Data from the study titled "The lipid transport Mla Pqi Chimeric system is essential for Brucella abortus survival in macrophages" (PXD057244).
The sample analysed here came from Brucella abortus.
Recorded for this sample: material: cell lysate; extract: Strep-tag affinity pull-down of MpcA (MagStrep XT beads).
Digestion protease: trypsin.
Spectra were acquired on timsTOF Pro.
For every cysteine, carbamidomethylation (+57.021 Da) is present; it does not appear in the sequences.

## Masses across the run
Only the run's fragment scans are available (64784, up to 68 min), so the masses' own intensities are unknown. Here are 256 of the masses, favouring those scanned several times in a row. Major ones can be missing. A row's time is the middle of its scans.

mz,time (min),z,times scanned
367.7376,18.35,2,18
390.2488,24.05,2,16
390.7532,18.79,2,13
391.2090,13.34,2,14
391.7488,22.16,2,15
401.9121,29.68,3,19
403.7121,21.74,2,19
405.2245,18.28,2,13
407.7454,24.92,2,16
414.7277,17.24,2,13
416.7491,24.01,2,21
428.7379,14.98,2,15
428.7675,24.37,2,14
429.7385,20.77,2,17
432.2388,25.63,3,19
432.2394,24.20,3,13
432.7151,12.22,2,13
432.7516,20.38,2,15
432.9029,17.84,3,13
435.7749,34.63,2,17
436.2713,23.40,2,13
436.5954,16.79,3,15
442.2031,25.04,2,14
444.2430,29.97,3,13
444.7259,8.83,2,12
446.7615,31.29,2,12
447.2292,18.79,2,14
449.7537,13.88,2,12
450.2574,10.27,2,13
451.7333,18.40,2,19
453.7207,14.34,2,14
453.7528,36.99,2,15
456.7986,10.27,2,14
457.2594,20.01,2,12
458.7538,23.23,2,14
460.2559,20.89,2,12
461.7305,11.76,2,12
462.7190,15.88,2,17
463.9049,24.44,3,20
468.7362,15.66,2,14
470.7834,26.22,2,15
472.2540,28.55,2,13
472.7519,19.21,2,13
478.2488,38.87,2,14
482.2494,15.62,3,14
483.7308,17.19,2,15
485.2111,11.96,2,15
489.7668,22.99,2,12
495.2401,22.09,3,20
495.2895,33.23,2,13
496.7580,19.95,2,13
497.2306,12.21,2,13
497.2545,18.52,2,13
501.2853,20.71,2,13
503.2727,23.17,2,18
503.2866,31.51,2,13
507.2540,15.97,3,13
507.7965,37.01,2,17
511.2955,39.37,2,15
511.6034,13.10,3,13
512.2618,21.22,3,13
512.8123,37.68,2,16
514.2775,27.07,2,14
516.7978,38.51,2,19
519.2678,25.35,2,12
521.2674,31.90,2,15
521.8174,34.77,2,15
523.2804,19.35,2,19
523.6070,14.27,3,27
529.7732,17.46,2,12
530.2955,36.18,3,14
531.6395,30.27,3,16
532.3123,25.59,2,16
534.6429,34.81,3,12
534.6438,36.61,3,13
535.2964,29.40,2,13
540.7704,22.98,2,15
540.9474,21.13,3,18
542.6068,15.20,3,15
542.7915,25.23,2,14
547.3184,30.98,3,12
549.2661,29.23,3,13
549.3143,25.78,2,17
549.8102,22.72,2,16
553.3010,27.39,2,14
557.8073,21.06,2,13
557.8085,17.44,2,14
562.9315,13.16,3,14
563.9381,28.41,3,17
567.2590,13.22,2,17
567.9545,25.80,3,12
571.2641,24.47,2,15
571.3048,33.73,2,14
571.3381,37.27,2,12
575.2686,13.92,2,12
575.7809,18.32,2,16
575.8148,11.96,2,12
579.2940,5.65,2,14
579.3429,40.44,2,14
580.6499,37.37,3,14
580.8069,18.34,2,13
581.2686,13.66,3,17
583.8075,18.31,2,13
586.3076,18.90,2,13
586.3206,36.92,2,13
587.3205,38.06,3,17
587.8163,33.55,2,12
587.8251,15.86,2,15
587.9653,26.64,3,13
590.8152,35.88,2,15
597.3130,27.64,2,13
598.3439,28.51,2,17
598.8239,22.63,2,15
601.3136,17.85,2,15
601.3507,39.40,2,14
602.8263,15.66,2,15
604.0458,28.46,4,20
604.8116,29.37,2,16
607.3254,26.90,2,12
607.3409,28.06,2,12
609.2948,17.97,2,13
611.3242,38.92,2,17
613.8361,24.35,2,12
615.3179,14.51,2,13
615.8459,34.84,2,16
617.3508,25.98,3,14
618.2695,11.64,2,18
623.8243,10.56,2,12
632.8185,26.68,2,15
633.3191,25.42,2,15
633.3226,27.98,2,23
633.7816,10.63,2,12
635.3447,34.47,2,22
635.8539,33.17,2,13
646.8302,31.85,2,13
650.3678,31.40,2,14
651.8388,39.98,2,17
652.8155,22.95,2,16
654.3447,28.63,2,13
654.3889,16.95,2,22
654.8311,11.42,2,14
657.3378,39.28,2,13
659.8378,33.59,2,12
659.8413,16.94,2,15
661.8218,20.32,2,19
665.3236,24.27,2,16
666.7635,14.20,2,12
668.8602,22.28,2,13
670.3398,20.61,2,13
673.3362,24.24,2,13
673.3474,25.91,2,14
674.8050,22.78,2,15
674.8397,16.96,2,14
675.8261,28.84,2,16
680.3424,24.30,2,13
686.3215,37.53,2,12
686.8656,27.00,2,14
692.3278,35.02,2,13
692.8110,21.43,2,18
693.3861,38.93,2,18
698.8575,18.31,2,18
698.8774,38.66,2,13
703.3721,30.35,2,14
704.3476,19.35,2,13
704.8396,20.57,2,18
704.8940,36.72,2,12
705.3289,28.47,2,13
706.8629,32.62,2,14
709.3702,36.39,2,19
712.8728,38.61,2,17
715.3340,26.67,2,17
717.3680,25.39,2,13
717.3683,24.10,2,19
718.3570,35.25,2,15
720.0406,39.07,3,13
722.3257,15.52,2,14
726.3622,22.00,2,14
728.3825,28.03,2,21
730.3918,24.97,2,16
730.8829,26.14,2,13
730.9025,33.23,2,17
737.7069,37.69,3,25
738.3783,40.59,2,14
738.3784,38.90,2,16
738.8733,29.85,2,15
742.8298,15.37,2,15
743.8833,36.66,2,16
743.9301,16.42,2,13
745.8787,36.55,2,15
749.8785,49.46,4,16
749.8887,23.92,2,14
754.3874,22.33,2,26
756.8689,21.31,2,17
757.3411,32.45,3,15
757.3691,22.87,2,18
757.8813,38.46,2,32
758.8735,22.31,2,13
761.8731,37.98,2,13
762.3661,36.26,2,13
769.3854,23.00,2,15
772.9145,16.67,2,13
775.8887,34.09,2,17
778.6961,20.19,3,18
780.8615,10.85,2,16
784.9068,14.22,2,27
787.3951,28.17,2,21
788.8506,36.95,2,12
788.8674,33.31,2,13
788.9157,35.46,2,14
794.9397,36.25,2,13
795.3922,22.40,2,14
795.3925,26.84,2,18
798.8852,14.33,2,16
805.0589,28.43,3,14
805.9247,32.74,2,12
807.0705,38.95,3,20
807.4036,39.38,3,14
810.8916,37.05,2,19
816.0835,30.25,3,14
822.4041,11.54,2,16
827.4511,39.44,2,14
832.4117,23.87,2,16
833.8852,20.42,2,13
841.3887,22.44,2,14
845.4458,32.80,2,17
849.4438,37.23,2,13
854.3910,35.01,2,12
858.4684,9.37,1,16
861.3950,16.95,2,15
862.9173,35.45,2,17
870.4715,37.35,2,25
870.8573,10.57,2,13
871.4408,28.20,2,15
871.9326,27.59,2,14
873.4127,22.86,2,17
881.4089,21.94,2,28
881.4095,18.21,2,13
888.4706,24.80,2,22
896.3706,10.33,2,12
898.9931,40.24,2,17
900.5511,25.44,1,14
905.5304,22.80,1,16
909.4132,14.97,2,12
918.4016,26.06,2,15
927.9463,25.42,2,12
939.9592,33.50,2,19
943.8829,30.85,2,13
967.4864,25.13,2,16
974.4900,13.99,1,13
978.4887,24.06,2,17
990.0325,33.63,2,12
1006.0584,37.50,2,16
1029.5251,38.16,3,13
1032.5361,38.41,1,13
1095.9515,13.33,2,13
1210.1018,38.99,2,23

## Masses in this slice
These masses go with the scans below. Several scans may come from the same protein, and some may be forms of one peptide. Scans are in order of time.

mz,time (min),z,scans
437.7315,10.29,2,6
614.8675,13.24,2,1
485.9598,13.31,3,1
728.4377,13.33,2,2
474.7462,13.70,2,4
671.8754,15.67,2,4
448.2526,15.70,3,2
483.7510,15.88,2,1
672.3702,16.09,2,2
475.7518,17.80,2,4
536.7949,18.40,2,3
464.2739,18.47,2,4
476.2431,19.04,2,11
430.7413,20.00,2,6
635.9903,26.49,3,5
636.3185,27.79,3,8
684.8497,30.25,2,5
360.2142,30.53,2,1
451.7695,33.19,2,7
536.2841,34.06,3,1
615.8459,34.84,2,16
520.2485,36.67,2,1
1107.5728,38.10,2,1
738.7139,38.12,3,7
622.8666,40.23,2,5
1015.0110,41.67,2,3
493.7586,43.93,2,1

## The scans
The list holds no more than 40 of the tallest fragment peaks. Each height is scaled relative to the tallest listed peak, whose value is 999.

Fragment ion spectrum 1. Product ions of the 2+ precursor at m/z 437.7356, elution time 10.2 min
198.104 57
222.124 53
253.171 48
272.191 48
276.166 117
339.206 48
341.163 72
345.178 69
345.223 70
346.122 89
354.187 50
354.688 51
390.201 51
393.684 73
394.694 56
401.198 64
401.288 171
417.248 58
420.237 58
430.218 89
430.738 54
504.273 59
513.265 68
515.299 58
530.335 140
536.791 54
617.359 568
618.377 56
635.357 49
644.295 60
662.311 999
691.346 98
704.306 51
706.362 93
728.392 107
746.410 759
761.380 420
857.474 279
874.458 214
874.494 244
Candidate: IVGEAETR
Probability: 65%
Not ruled out: anything else (35%)
Protein: NLP/P60 family protein (BruAb1_2152, Q57A87), if the peptide is right
Ion assignments:
* 276.17 = y2
* 644.30 = y6-H2O
* 662.31 = y6
* 761.38 = y7
* 874.46 = precursor

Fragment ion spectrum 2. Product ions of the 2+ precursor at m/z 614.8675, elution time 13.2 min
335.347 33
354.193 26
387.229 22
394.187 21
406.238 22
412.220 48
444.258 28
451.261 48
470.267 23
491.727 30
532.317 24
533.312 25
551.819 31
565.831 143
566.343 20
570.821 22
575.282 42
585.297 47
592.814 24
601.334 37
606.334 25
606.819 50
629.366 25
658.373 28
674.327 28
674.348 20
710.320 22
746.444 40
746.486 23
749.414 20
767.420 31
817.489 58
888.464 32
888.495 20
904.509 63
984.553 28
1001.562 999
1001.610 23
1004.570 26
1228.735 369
Candidate: VKPSATIAVSQK
Probability: 90%
Not ruled out: nothing close
Protein: Aminotransferase (aspC, Q57C18)
Ion assignments:
* 532.32 = y5
* 746.44 = y7
* 817.49 = y8
* 904.51 = y9
* 984.55 = y10-NH3
* 1001.56 = y10
* 1228.74 = precursor

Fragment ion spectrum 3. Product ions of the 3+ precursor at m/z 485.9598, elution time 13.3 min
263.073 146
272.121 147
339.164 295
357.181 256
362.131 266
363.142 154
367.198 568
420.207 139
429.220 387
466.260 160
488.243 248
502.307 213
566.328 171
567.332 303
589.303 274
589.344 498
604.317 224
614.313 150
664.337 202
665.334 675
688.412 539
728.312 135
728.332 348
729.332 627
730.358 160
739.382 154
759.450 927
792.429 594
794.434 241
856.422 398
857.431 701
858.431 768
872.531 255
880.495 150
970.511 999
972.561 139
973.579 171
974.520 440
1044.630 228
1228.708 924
Against scan 2, the neutral mass is about 227.14 Da heavier. Shifted by that mass: scan 2's y5 to 759.45 (y7 here), y7 to 973.58 (y9 here), y8 to 1044.63 (y10 here), y10 to 1228.71 (y12 here).
Candidate: VKPSATIAVSQKAR
Probability: 99%
Not ruled out: nothing close
Protein: Aminotransferase (aspC, Q57C18)
Ion assignments:
* 357.18 = internal PSAT
* 466.26 = b5-NH3
* 502.31 = y4
* 566.33 = y11++
* 589.34 = y5
* 688.41 = y6
* 759.45 = y7
* 872.53 = y8
* 973.58 = y9
* 1044.63 = y10
* 1228.71 = y12

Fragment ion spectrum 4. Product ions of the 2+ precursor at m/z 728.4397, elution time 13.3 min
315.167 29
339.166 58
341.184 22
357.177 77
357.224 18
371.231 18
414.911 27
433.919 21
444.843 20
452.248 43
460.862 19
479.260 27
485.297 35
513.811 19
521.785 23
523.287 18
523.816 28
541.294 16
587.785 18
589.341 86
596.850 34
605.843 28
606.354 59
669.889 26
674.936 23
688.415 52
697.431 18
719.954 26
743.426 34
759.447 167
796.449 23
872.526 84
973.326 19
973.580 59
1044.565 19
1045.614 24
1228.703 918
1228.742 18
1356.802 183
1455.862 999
Same neutral mass as scan 3, at another charge and at about the same time. Shared peaks include that scan's y5, y6, y7, y8, y9 and y12.
Candidate: VKPSATIAVSQKAR
Probability: 99%
Not ruled out: nothing close
Protein: Aminotransferase (aspC, Q57C18)
Ion assignments:
* 315.17 = internal VSQ
* 357.18 = internal PSAT
* 357.22 = y3-NH3
* 371.23 = internal IAVS
* 513.81 = y10-H2O++
* 589.34 = y5
* 596.85 = b12-H2O++
* 605.84 = y12-H2O++
* 669.89 = y13-H2O++
* 688.42 = y6
* 697.43 = b7
* 759.45 = y7
* 872.53 = y8
* 973.58 = y9
* 1228.70 = y12
* 1356.80 = y13
* 1455.86 = precursor

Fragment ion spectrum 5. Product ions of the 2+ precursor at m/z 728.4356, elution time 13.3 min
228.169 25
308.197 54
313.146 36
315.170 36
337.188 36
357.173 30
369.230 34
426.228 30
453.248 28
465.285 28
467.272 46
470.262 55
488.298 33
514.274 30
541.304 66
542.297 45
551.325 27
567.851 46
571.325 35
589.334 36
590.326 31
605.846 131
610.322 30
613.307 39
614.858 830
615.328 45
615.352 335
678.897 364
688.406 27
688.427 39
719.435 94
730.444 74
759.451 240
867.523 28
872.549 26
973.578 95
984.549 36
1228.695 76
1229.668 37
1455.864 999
Same neutral mass as scan 3, at another charge and at about the same time. The peaks in common include scan 3's y5, y6, y7, y9 and y12.
Candidate: VKPSATIAVSQKAR
Probability: 90%
Not ruled out: nothing close
Protein: Aminotransferase (aspC, Q57C18)
Ion assignments:
* 228.17 = b2
* 308.20 = b3-NH3
* 357.17 = internal PSAT
* 465.29 = b5-H2O
* 571.33 = y5-H2O
* 589.33 = y5
* 605.85 = y12-H2O++
* 614.86 = y12++
* 678.90 = y13++
* 688.41 = y6
* 719.44 = precursor-H2O++
* 759.45 = y7
* 867.52 = b9
* 973.58 = y9
* 1228.70 = y12
* 1455.86 = precursor

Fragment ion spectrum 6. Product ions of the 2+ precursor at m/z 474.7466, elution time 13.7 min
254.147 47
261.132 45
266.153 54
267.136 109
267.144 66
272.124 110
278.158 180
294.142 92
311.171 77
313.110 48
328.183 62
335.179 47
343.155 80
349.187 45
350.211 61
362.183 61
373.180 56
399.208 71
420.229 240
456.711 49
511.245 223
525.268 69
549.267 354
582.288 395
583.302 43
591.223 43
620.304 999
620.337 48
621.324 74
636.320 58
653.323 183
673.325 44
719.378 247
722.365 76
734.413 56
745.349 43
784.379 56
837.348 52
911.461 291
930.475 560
Candidate: QTVAEAAMK
Probability: 99%
Not ruled out: nothing close
Protein: Helicase HerA-like C-terminal domain-containing protein (BruAb1_0585, Q57EH1)
Ion assignments:
* 272.12 = internal AEA
* 278.16 = y2
* 311.17 = b3-H2O
* 349.19 = y3
* 420.23 = y4
* 511.25 = b5-H2O
* 549.27 = y5
* 582.29 = b6-H2O
* 620.30 = y6
* 653.32 = b7-H2O
* 719.38 = y7
* 784.38 = b8-H2O

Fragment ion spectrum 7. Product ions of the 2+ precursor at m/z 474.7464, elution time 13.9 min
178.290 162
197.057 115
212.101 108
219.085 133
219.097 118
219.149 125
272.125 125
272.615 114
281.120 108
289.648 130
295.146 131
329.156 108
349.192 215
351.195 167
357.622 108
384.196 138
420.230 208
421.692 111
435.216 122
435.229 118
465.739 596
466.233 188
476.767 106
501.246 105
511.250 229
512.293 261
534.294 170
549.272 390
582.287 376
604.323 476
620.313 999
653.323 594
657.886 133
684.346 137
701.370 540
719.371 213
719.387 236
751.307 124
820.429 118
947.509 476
Same precursor as scan 6 and at about the same time. Shared peaks include that scan's y3, y4, y5, y6 and y7.
Candidate: QTVAEAAMK
Probability: 99%
Not ruled out: nothing close
Protein: Helicase HerA-like C-terminal domain-containing protein (BruAb1_0585, Q57EH1)
Ion assignments:
* 212.10 = b2-H2O
* 272.13 = internal AEA
* 349.19 = y3
* 420.23 = y4
* 465.74 = precursor-H2O++
* 466.23 = precursor-NH3++
* 511.25 = b5-H2O
* 549.27 = y5
* 582.29 = b6-H2O
* 620.31 = y6
* 653.32 = b7-H2O
* 701.37 = y7-H2O
* 719.37 = y7
* 820.43 = y8

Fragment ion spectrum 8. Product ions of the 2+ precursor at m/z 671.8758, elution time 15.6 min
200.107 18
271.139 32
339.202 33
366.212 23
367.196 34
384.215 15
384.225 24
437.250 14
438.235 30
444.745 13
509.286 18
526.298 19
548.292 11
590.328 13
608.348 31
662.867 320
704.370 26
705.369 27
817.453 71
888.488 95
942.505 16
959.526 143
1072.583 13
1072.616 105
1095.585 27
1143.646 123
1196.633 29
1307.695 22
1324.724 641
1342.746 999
Candidate: QAAIAAINRGETK
Probability: 99%
Not ruled out: nothing close
Protein: Aminotransferase (aspC, Q57C18)
Ion assignments:
* 200.11 = b2
* 271.14 = b3
* 366.21 = b4-H2O
* 367.20 = b4-NH3
* 384.23 = b4
* 437.25 = b5-H2O
* 438.24 = b5-NH3
* 444.75 = y8++
* 526.30 = b6
* 548.29 = b11++
* 590.33 = y5
* 662.87 = precursor-H2O++
* 704.37 = y6
* 817.45 = y7
* 888.49 = y8
* 942.51 = y9-NH3
* 959.53 = y9
* 1072.62 = y10
* 1095.59 = b11
* 1143.65 = y11
* 1196.63 = b12
* 1342.75 = precursor

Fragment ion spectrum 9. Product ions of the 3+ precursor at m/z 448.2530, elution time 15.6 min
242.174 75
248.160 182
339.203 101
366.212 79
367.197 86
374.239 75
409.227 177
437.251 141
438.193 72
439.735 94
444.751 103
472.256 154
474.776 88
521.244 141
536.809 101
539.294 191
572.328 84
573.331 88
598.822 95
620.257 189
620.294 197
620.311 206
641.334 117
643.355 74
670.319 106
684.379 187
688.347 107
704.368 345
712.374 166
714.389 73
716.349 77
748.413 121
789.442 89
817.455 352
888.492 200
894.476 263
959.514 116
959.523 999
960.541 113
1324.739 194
Same neutral mass as scan 8, in a different charge state and at about the same time. Shared peaks include that scan's y6, y7, y8, y8++ and y9.
Candidate: QAAIAAINRGETK
Probability: 99%
Not ruled out: nothing close
Protein: Aminotransferase (aspC, Q57C18)
Ion assignments:
* 248.16 = y2
* 366.21 = b4-H2O
* 367.20 = b4-NH3
* 409.23 = y7++
* 437.25 = b5-H2O
* 444.75 = y8++
* 474.78 = b10-H2O++
* 536.81 = y10++
* 539.29 = b11-H2O++
* 572.33 = y11++
* 598.82 = b12++
* 704.37 = y6
* 817.46 = y7
* 888.49 = y8
* 959.52 = y9

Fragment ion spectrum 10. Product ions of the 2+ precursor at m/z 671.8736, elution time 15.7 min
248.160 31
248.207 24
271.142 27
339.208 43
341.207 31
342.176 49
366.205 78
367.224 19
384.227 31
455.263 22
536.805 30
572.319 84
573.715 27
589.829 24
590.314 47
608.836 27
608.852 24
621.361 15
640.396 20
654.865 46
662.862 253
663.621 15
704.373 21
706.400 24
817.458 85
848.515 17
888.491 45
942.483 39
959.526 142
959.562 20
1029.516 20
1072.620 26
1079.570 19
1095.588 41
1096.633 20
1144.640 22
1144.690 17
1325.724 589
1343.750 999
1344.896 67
Same precursor as scan 8 and at about the same time. Shared peaks include scan 8's b4, b11, y5, y6, y7, y8, y9 and y10.
Candidate: QAAIAAINRGETK
Probability: 99%
Not ruled out: nothing close
Protein: Aminotransferase (aspC, Q57C18)
Ion assignments:
* 248.16 = y2
* 271.14 = b3
* 384.23 = b4
* 455.26 = b5
* 536.81 = y10++
* 572.32 = y11++
* 590.31 = y5
* 621.36 = b7-H2O
* 662.86 = precursor-H2O++
* 704.37 = y6
* 817.46 = y7
* 888.49 = y8
* 942.48 = y9-NH3
* 959.53 = y9
* 1072.62 = y10
* 1095.59 = b11

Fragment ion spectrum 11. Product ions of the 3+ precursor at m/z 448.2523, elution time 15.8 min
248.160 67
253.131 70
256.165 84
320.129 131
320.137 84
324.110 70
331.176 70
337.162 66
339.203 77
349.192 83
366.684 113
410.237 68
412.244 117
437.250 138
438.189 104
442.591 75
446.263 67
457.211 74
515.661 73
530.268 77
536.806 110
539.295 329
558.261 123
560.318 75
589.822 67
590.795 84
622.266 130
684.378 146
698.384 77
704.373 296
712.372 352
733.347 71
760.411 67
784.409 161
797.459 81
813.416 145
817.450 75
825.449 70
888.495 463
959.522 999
The same neutral mass as scan 8, in a different charge state and at about the same time. Shared peaks include scan 8's y6, y7, y8 and y9.
Candidate: QAAIAAINRGETK
Probability: 99%
Not ruled out: nothing close
Protein: Aminotransferase (aspC, Q57C18)
Ion assignments:
* 248.16 = y2
* 253.13 = b3-H2O
* 256.17 = internal AAI
* 437.25 = b5-H2O
* 446.26 = b9-H2O++
* 457.21 = internal NRGE
* 536.81 = y10++
* 539.30 = b11-H2O++
* 589.82 = b12-H2O++
* 704.37 = y6
* 817.45 = y7
* 888.50 = y8
* 959.52 = y9

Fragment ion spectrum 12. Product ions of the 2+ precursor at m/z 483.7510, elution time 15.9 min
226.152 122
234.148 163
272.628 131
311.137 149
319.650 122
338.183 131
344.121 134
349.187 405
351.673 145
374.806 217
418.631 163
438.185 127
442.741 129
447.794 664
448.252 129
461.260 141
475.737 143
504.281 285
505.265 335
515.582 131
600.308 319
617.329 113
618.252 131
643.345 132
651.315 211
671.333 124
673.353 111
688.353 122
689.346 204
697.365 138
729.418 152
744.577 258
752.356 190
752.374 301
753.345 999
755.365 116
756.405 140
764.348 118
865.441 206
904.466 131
Candidate: TLTM[Oxidation]NGVSK
Probability: 90%
Not ruled out: nothing close
Protein: Aminotransferase (aspC, Q57C18)
Ion assignments:
* 234.15 = y2
* 504.28 = y5
* 651.32 = y6
* 752.36 = y7
* 865.44 = y8

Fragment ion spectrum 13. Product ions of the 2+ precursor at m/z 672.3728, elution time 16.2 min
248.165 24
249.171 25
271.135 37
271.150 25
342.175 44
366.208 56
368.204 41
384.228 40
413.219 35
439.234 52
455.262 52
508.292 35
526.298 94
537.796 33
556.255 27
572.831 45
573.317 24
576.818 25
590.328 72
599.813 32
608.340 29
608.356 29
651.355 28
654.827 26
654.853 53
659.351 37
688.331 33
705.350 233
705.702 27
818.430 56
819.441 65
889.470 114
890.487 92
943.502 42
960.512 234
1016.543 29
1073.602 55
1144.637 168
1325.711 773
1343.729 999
Relative to scan 9, the neutral mass is about 0.99 Da heavier. Recurring here: that scan's y2. Moved by the same mass, divided by the ion's charge: that scan's y6 to 705.35, y7 to 818.43, y8 to 889.47, y9 to 960.51, y11++ to 572.83.
Candidate: QAAIAAIN[Deamidated]RGETK
Probability: 99%
Not ruled out: nothing close
Protein: Aminotransferase (aspC, Q57C18)
Ion assignments:
* 248.17 = y2
* 271.14 = b3
* 366.21 = b4-H2O
* 384.23 = b4
* 455.26 = b5
* 508.29 = b6-H2O
* 526.30 = b6
* 572.83 = y11++
* 590.33 = y5
* 608.34 = y12++
* 688.33 = y6-NH3
* 705.35 = y6
* 818.43 = y7
* 889.47 = y8
* 943.50 = y9-NH3
* 960.51 = y9
* 1073.60 = y10
* 1144.64 = y11
* 1343.73 = precursor

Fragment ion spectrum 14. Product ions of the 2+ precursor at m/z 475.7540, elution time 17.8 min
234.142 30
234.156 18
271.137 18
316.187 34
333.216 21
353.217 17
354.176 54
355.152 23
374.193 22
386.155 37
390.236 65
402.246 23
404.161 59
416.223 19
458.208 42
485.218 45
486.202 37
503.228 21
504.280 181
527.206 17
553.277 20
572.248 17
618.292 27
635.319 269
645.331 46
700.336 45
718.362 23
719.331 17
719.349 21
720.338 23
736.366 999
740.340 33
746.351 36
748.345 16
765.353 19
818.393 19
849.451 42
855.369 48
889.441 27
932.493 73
Relative to scan 12, this peptide measures about 15.99 Da lighter. Recurring here: scan 12's y2 and y5. Moved by the same mass: scan 12's y6 to 635.32, y7 to 736.37, y8 to 849.45.
Candidate: TLTMNGVSK
Probability: 99%
Not ruled out: nothing close
Protein: Aminotransferase (aspC, Q57C18)
Ion assignments:
* 234.14 = y2
* 316.19 = b3
* 333.22 = y3
* 390.24 = y4
* 404.16 = internal TMNG
* 416.22 = y8-H2O++
* 504.28 = y5
* 618.29 = b6
* 635.32 = y6
* 700.34 = b7-NH3
* 718.36 = y7-H2O
* 736.37 = y7
* 849.45 = y8

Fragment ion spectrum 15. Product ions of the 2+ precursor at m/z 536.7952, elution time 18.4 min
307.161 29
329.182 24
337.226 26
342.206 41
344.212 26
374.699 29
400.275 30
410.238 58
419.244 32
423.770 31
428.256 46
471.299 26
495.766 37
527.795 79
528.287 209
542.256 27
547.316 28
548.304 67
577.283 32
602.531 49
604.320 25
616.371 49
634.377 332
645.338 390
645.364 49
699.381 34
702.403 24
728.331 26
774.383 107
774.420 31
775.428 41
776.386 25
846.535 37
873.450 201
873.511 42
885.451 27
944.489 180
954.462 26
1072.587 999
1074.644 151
Candidate: KAADAAAAQQK
Probability: 30%
Not ruled out: anything else (70%)
Protein: Helicase HerA-like C-terminal domain-containing protein (BruAb1_0585, Q57EH1), if the peptide is right
Ion assignments:
* 527.80 = precursor-H2O++
* 528.29 = b6
* 873.45 = y9
* 944.49 = y10

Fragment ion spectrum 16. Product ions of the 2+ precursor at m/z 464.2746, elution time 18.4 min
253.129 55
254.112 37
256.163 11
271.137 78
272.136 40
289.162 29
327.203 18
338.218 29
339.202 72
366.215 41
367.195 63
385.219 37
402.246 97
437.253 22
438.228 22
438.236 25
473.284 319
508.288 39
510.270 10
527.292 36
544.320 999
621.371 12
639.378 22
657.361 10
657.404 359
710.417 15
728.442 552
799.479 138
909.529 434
Relative to scan 10, this peptide measures about 415.20 Da lighter. Recurring here: that scan's b3. Moved by the same mass: scan 10's y8 to 473.28 (y4 here), y9 to 544.32 (y5 here).
Candidate: QAAIAAINR
Probability: 99%
Not ruled out: nothing close
Protein: Aminotransferase (aspC, Q57C18)
Ion assignments:
* 253.13 = b3-H2O
* 254.11 = b3-NH3
* 256.16 = internal AAI
* 271.14 = b3
* 272.14 = y2-NH3
* 289.16 = y2
* 327.20 = internal AAIA
* 366.22 = b4-H2O
* 367.20 = b4-NH3
* 385.22 = y3-NH3
* 402.25 = y3
* 437.25 = b5-H2O
* 438.24 = b5-NH3
* 473.28 = y4
* 508.29 = b6-H2O
* 527.29 = y5-NH3
* 544.32 = y5
* 621.37 = b7-H2O
* 639.38 = b7
* 657.40 = y6
* 728.44 = y7
* 799.48 = y8

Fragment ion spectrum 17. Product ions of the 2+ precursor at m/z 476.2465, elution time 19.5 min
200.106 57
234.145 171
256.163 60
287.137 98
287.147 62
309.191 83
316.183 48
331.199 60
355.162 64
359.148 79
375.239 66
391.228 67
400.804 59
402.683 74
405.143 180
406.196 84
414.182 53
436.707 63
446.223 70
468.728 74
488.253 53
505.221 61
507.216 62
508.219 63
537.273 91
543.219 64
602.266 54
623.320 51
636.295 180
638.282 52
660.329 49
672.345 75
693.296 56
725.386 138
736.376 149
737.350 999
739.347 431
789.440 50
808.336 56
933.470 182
Candidate: TLTMN[Deamidated]GVSK
Probability: 30%
Not ruled out: anything else (70%)
Protein: Aminotransferase (aspC, Q57C18), if the peptide is right
Ion assignments:
* 234.15 = y2
* 316.18 = b3
* 405.14 = internal TMN[Deamidated]G
* 636.30 = y6
* 737.35 = y7

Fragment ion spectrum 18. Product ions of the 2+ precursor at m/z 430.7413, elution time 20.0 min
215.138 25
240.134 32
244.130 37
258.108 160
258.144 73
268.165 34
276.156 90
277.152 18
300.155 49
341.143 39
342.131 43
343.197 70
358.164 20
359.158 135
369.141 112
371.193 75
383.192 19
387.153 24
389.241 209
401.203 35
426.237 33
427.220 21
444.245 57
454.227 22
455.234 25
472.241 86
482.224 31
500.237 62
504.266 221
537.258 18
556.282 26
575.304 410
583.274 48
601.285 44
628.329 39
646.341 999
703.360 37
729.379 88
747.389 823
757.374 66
Candidate: LTAADLEK
Probability: 99%
Not ruled out: nothing close
Protein: Aminotransferase (aspC, Q57C18)
Ion assignments:
* 215.14 = b2
* 244.13 = internal TAA
* 258.11 = internal AAD
* 258.14 = y2-H2O
* 268.17 = b3-H2O
* 276.16 = y2
* 300.16 = internal ADL
* 358.16 = internal DLE
* 359.16 = internal TAAD
* 371.19 = internal AADL
* 389.24 = y3
* 444.25 = a5
* 454.23 = b5-H2O
* 472.24 = b5
* 504.27 = y4
* 575.30 = y5
* 628.33 = y6-H2O
* 646.34 = y6
* 729.38 = y7-H2O
* 747.39 = y7

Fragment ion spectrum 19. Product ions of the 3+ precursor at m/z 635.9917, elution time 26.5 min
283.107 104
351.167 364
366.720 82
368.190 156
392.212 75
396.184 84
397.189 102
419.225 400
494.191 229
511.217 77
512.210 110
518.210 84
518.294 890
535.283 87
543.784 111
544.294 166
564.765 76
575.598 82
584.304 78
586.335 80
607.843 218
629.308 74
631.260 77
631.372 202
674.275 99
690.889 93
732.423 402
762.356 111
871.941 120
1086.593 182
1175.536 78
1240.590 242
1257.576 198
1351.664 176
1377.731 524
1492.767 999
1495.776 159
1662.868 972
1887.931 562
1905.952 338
Candidate: ENGLDYKPEQTIVGTGGK
Probability: 99%
Not ruled out: nothing close
Protein: Aminotransferase (aspC, Q57C18)
Ion assignments:
* 283.11 = b3-H2O
* 366.72 = y8++
* 396.18 = b4-H2O
* 419.23 = y5
* 511.22 = b5-H2O
* 518.29 = y6
* 535.28 = y11-NH3++
* 543.78 = y11++
* 607.84 = y12++
* 631.37 = y7
* 674.28 = b6-H2O
* 732.42 = y8
* 1086.59 = y11
* 1257.58 = b11-H2O
* 1377.73 = y13
* 1492.77 = y14
* 1662.87 = y16
* 1905.95 = precursor

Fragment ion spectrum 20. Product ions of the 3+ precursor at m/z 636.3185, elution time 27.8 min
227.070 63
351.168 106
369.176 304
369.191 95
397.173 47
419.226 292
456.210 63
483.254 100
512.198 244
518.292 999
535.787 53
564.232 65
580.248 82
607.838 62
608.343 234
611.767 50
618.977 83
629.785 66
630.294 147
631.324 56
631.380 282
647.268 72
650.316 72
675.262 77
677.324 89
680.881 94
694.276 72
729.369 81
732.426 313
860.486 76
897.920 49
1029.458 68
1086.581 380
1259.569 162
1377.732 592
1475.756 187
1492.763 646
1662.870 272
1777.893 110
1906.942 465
Against scan 19, the neutral mass is about 0.98 Da heavier. Shared peaks include that scan's y6, y7, y8, y11, y12++, y13, y14 and y16.
Candidate: EN[Deamidated]GLDYKPEQTIVGTGGK
Probability: 95%
Not ruled out: nothing close
Protein: Aminotransferase (aspC, Q57C18)
Ion assignments:
* 227.07 = b2-H2O
* 397.17 = b4-H2O
* 419.23 = y5
* 456.21 = internal PEQT
* 483.25 = internal KPEQ
* 512.20 = b5-H2O
* 518.29 = y6
* 607.84 = y12++
* 629.79 = b11-H2O++
* 631.38 = y7
* 675.26 = b6-H2O
* 732.43 = y8
* 860.49 = y9
* 1029.46 = b9-H2O
* 1086.58 = y11
* 1377.73 = y13
* 1475.76 = y14-NH3
* 1492.76 = y14
* 1662.87 = y16
* 1777.89 = y17
* 1906.94 = precursor

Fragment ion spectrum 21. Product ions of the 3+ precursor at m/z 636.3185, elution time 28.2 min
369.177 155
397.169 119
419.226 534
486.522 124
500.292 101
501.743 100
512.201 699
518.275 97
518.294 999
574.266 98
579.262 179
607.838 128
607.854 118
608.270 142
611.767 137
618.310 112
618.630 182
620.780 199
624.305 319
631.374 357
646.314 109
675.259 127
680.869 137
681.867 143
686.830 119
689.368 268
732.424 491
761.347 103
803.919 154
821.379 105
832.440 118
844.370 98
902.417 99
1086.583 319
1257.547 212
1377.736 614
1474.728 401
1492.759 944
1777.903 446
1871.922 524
The same precursor as scan 20 and at about the same time. Shared peaks include that scan's y6, y7, y8, y11, y12++, y13, y14 and y17.
Candidate: EN[Deamidated]GLDYKPEQTIVGTGGK
Probability: 60%
Not ruled out: anything else (40%)
Protein: Aminotransferase (aspC, Q57C18), if the peptide is right
Ion assignments:
* 397.17 = b4-H2O
* 419.23 = y5
* 500.29 = y6-H2O
* 512.20 = b5-H2O
* 518.29 = y6
* 579.26 = b10-H2O++
* 607.84 = y12++
* 631.37 = y7
* 675.26 = b6-H2O
* 680.87 = y13-NH3++
* 686.83 = b12-NH3++
* 689.37 = y13++
* 732.42 = y8
* 821.38 = b7
* 1086.58 = y11
* 1377.74 = y13
* 1474.73 = y14-H2O
* 1492.76 = y14
* 1777.90 = y17

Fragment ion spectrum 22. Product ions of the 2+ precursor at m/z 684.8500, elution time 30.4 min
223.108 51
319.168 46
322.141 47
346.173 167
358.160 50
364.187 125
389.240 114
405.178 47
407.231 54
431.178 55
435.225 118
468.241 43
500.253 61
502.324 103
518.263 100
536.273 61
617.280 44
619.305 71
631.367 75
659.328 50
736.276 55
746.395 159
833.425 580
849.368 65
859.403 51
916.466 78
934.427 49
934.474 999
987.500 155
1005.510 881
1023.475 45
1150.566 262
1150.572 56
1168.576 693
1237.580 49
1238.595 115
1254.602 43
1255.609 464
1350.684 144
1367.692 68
Candidate: ISYATSDELLEK
Probability: 99%
Not ruled out: nothing close
Protein: Aminotransferase (aspC, Q57C18)
Ion assignments:
* 322.14 = internal SYA
* 346.17 = b3-H2O
* 358.16 = internal DEL
* 364.19 = b3
* 389.24 = y3
* 407.23 = a4
* 435.23 = b4
* 502.32 = y4
* 518.26 = b5-H2O
* 536.27 = b5
* 619.31 = y11-H2O++
* 631.37 = y5
* 746.40 = y6
* 833.43 = y7
* 849.37 = b8-H2O
* 916.47 = y8-H2O
* 934.47 = y8
* 987.50 = y9-H2O
* 1005.51 = y9
* 1150.57 = y10-H2O
* 1168.58 = y10
* 1255.61 = y11

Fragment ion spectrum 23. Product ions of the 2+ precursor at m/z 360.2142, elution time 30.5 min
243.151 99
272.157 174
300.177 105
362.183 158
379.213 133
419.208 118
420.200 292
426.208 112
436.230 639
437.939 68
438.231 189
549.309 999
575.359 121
Candidate: GILGGFR
Probability: 98%
Not ruled out: nothing close
Protein: Helicase HerA-like C-terminal domain-containing protein (BruAb1_0585, Q57EH1)
Ion assignments:
* 362.18 = y3-NH3
* 379.21 = y3
* 419.21 = y4-NH3
* 436.23 = y4
* 549.31 = y5

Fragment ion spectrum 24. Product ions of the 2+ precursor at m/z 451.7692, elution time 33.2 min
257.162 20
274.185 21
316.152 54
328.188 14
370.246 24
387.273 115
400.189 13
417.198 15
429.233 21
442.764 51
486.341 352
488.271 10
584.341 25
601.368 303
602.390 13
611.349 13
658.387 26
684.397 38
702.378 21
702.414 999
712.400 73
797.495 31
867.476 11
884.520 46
Candidate: SLTDVLVR
Probability: 99%
Not ruled out: nothing close
Protein: Aminotransferase (aspC, Q57C18)
Ion assignments:
* 257.16 = y2-NH3
* 274.19 = y2
* 316.15 = internal TDV
* 328.19 = internal DVL
* 370.25 = y3-NH3
* 387.27 = y3
* 417.20 = b4
* 429.23 = internal LTDV
* 442.76 = precursor-H2O++
* 486.34 = y4
* 584.34 = y5-NH3
* 601.37 = y5
* 684.40 = y6-H2O
* 702.41 = y6
* 797.50 = y7-H2O

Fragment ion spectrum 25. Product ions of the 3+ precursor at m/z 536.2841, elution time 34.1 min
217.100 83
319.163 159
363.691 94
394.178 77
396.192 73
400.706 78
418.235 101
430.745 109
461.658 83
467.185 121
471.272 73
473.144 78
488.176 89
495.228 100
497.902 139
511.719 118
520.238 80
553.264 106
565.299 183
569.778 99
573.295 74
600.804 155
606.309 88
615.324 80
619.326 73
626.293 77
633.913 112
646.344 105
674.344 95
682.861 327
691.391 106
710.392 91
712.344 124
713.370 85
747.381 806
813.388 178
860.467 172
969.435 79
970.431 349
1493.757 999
Candidate: IEDNFKLTAADLEK
Probability: 90%
Not ruled out: nothing close
Protein: Aminotransferase (aspC, Q57C18)
Ion assignments:
* 430.75 = y8++
* 600.80 = b11-H2O++
* 646.34 = y6
* 674.34 = y12-NH3++
* 682.86 = y12++
* 747.38 = b6
* 860.47 = b7
* 1493.76 = y13

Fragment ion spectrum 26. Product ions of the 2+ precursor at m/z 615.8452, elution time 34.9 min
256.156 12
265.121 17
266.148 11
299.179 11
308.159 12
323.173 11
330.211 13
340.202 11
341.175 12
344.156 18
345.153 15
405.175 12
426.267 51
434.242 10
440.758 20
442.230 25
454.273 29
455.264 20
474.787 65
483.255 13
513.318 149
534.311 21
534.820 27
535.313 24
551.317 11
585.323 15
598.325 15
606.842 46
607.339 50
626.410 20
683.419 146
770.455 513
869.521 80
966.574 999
Candidate: YTPVSGIPQLR
Probability: 99%
Not ruled out: nothing close
Protein: Aminotransferase (aspC, Q57C18)
Ion assignments:
* 265.12 = b2
* 344.16 = b3-H2O
* 426.27 = y8-H2O++
* 474.79 = y9-H2O++
* 513.32 = y4
* 534.31 = y10++
* 551.32 = internal PVSGIP
* 606.84 = precursor-H2O++
* 607.34 = precursor-NH3++
* 626.41 = y5
* 683.42 = y6
* 770.46 = y7
* 869.52 = y8
* 966.57 = y9

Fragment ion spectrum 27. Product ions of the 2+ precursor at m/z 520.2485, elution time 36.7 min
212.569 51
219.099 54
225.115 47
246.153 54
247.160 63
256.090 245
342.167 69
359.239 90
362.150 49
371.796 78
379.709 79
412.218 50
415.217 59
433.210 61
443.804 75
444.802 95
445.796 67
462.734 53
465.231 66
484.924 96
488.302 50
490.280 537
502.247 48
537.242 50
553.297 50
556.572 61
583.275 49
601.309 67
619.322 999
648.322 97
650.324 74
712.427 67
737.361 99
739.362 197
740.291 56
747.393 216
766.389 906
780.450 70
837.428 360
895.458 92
Candidate: DSAFEMLAR
Probability: 99%
Not ruled out: nothing close
Protein: Helicase HerA-like C-terminal domain-containing protein (BruAb1_0585, Q57EH1)
Ion assignments:
* 246.15 = y2
* 256.09 = b3-H2O
* 359.24 = y3
* 462.73 = y8++
* 490.28 = y4
* 601.31 = y5-H2O
* 619.32 = y5
* 766.39 = y6
* 837.43 = y7

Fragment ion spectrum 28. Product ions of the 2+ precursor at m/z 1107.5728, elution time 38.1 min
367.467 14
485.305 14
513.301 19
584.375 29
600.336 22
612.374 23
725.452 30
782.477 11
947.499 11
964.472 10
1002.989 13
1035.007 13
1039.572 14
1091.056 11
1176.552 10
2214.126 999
Candidate: GKDVIVLGAGEPDFDTPENIK
Probability: 90%
Not ruled out: nothing close
Protein: Aminotransferase (aspC, Q57C18)
Ion assignments:
* 485.31 = a5
* 513.30 = b5
* 584.38 = a6
* 600.34 = y5
* 612.37 = b6
* 725.45 = b7
* 782.48 = b8
* 1039.57 = b11
* 2214.13 = precursor

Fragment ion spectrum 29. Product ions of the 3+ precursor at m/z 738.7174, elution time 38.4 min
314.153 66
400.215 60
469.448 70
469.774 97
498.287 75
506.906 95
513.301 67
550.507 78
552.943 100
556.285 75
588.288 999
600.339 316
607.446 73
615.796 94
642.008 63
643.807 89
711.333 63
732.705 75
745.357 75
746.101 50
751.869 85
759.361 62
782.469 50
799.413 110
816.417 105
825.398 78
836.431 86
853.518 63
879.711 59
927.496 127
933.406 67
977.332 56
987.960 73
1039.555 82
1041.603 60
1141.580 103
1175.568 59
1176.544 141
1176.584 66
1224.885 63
Same neutral mass as scan 28, at another charge and at about the same time. Recurring here: scan 28's b5, b8 and y5.
Candidate: GKDVIVLGAGEPDFDTPENIK
Probability: 90%
Not ruled out: nothing close
Protein: Aminotransferase (aspC, Q57C18)
Ion assignments:
* 400.22 = b4
* 513.30 = b5
* 588.29 = y10++
* 600.34 = y5
* 643.81 = y11-H2O++
* 732.71 = precursor-H2O+++
* 745.36 = y14++
* 782.47 = b8
* 816.42 = y7
* 853.52 = b9
* 1175.57 = y10

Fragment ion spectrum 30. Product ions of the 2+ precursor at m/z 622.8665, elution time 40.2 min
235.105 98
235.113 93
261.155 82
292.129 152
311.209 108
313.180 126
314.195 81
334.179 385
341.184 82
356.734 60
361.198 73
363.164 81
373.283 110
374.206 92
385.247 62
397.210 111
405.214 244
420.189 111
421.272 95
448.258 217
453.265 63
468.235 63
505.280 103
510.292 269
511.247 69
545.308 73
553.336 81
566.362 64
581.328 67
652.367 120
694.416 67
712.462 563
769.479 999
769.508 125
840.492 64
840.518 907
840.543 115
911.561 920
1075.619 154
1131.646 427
Candidate: IGYAAGPIELIK
Probability: 99%
Not ruled out: nothing close
Protein: Aminotransferase (aspC, Q57C18)
Ion assignments:
* 292.13 = internal GYA
* 334.18 = b3
* 356.73 = y6++
* 373.28 = y3
* 385.25 = y7++
* 397.21 = internal GPIE
* 405.21 = b4
* 712.46 = y6
* 769.48 = y7
* 840.52 = y8
* 911.56 = y9
* 1131.65 = y11

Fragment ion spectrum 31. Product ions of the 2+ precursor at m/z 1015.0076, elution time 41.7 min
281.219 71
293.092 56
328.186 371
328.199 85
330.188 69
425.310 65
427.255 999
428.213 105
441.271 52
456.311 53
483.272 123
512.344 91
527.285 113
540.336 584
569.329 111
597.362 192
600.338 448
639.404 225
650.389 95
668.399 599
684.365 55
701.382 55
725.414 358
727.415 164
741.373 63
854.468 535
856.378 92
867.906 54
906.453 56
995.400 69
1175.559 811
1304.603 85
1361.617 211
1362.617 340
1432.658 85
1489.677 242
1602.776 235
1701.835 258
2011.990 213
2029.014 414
Compared with scan 29, this peptide measures about 185.13 Da lighter. Recurring here: that scan's y5 and y10. Shifted by that mass: scan 29's b9 to 668.40 (b7 here).
Candidate: DVIVLGAGEPDFDTPENIK
Probability: 99%
Not ruled out: nothing close
Protein: Aminotransferase (aspC, Q57C18)
Ion assignments:
* 328.19 = b3
* 425.31 = internal VIVL
* 427.26 = b4
* 512.34 = a5
* 540.34 = b5
* 597.36 = b6
* 600.34 = y5
* 650.39 = b7-H2O
* 668.40 = b7
* 684.37 = y6-NH3
* 701.38 = y6
* 725.41 = b8
* 854.47 = b9
* 1175.56 = y10
* 1304.60 = y11
* 1361.62 = y12
* 1362.62 = y12 M+1
* 1432.66 = y13
* 1489.68 = y14
* 1602.78 = y15
* 1701.84 = y16
* 2029.01 = precursor

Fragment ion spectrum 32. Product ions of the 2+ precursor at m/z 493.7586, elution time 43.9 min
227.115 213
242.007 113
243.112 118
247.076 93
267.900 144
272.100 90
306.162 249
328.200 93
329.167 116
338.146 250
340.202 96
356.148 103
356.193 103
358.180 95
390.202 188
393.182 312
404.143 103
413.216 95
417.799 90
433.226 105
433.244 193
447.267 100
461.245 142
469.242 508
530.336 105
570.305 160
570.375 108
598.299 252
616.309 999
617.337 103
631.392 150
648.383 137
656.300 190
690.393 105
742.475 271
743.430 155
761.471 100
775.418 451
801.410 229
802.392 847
Candidate: IAMPGLDGGR
Probability: 60%
Not ruled out: anything else (40%)
Protein: Acyl-CoA dehydrogenase (BruAb1_1314, Q57CI5), if the peptide is right
Ion assignments:
* 393.18 = y8-NH3++
* 413.22 = b4
* 802.39 = y8

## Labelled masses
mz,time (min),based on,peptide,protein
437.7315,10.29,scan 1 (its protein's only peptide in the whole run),IVGEAETR (uncertain),"NLP/P60 family protein (Q57A87), if the peptide is right (rests on one peptide)"
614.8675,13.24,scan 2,VKPSATIAVSQK,aspC
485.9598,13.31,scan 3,VKPSATIAVSQKAR,aspC
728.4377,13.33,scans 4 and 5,VKPSATIAVSQKAR,aspC
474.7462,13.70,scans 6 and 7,QTVAEAAMK,Helicase HerA-like C-terminal domain-containing protein (Q57EH1)
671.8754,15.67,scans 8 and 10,QAAIAAINRGETK,aspC
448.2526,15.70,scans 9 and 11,QAAIAAINRGETK,aspC
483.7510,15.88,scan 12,TLTM[Oxidation]NGVSK,aspC
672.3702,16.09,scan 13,QAAIAAIN[Deamidated]RGETK,aspC
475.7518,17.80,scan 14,TLTMNGVSK,aspC
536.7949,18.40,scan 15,KAADAAAAQQK (only a guess),"Helicase HerA-like C-terminal domain-containing protein (Q57EH1), if the peptide is right"
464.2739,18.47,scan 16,QAAIAAINR,aspC
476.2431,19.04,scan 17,TLTMN[Deamidated]GVSK (only a guess),"aspC, if the peptide is right"
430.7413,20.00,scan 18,LTAADLEK,aspC
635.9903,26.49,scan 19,ENGLDYKPEQTIVGTGGK,aspC
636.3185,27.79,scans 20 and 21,EN[Deamidated]GLDYKPEQTIVGTGGK,aspC
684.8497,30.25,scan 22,ISYATSDELLEK,aspC
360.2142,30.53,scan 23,GILGGFR,Helicase HerA-like C-terminal domain-containing protein (Q57EH1)
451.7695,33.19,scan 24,SLTDVLVR,aspC
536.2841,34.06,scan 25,IEDNFKLTAADLEK,aspC
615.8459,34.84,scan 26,YTPVSGIPQLR,aspC
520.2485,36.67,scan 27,DSAFEMLAR,Helicase HerA-like C-terminal domain-containing protein (Q57EH1)
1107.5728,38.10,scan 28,GKDVIVLGAGEPDFDTPENIK,aspC
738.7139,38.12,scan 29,GKDVIVLGAGEPDFDTPENIK,aspC
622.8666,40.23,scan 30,IGYAAGPIELIK,aspC
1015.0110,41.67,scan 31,DVIVLGAGEPDFDTPENIK,aspC
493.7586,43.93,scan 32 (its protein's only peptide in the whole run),IAMPGLDGGR (uncertain),"Acyl-CoA dehydrogenase (Q57CI5), if the peptide is right (rests on one peptide)"

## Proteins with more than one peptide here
- Scans 2, 3, 4, 5, 8, 9, 10, 11, 12, 13, 14, 16, 18, 19, 20, 22, 24, 25, 26, 28, 29, 30 and 31: 14 peptides of Aminotransferase (aspC, Q57C18). These scans cover residues 11-24, 30-74, 84-101, 146-159, 188-195, 231-239, 248-259 and 376-387 of its 400 residues. Scans 17 and 21 may belong here too.
- Scans 6, 7, 23 and 27: 3 peptides of Helicase HerA-like C-terminal domain-containing protein (BruAb1_0585, Q57EH1). These scans cover residues 423-431, 471-479 and 496-502 of its 503 residues. Scan 15 may belong here too.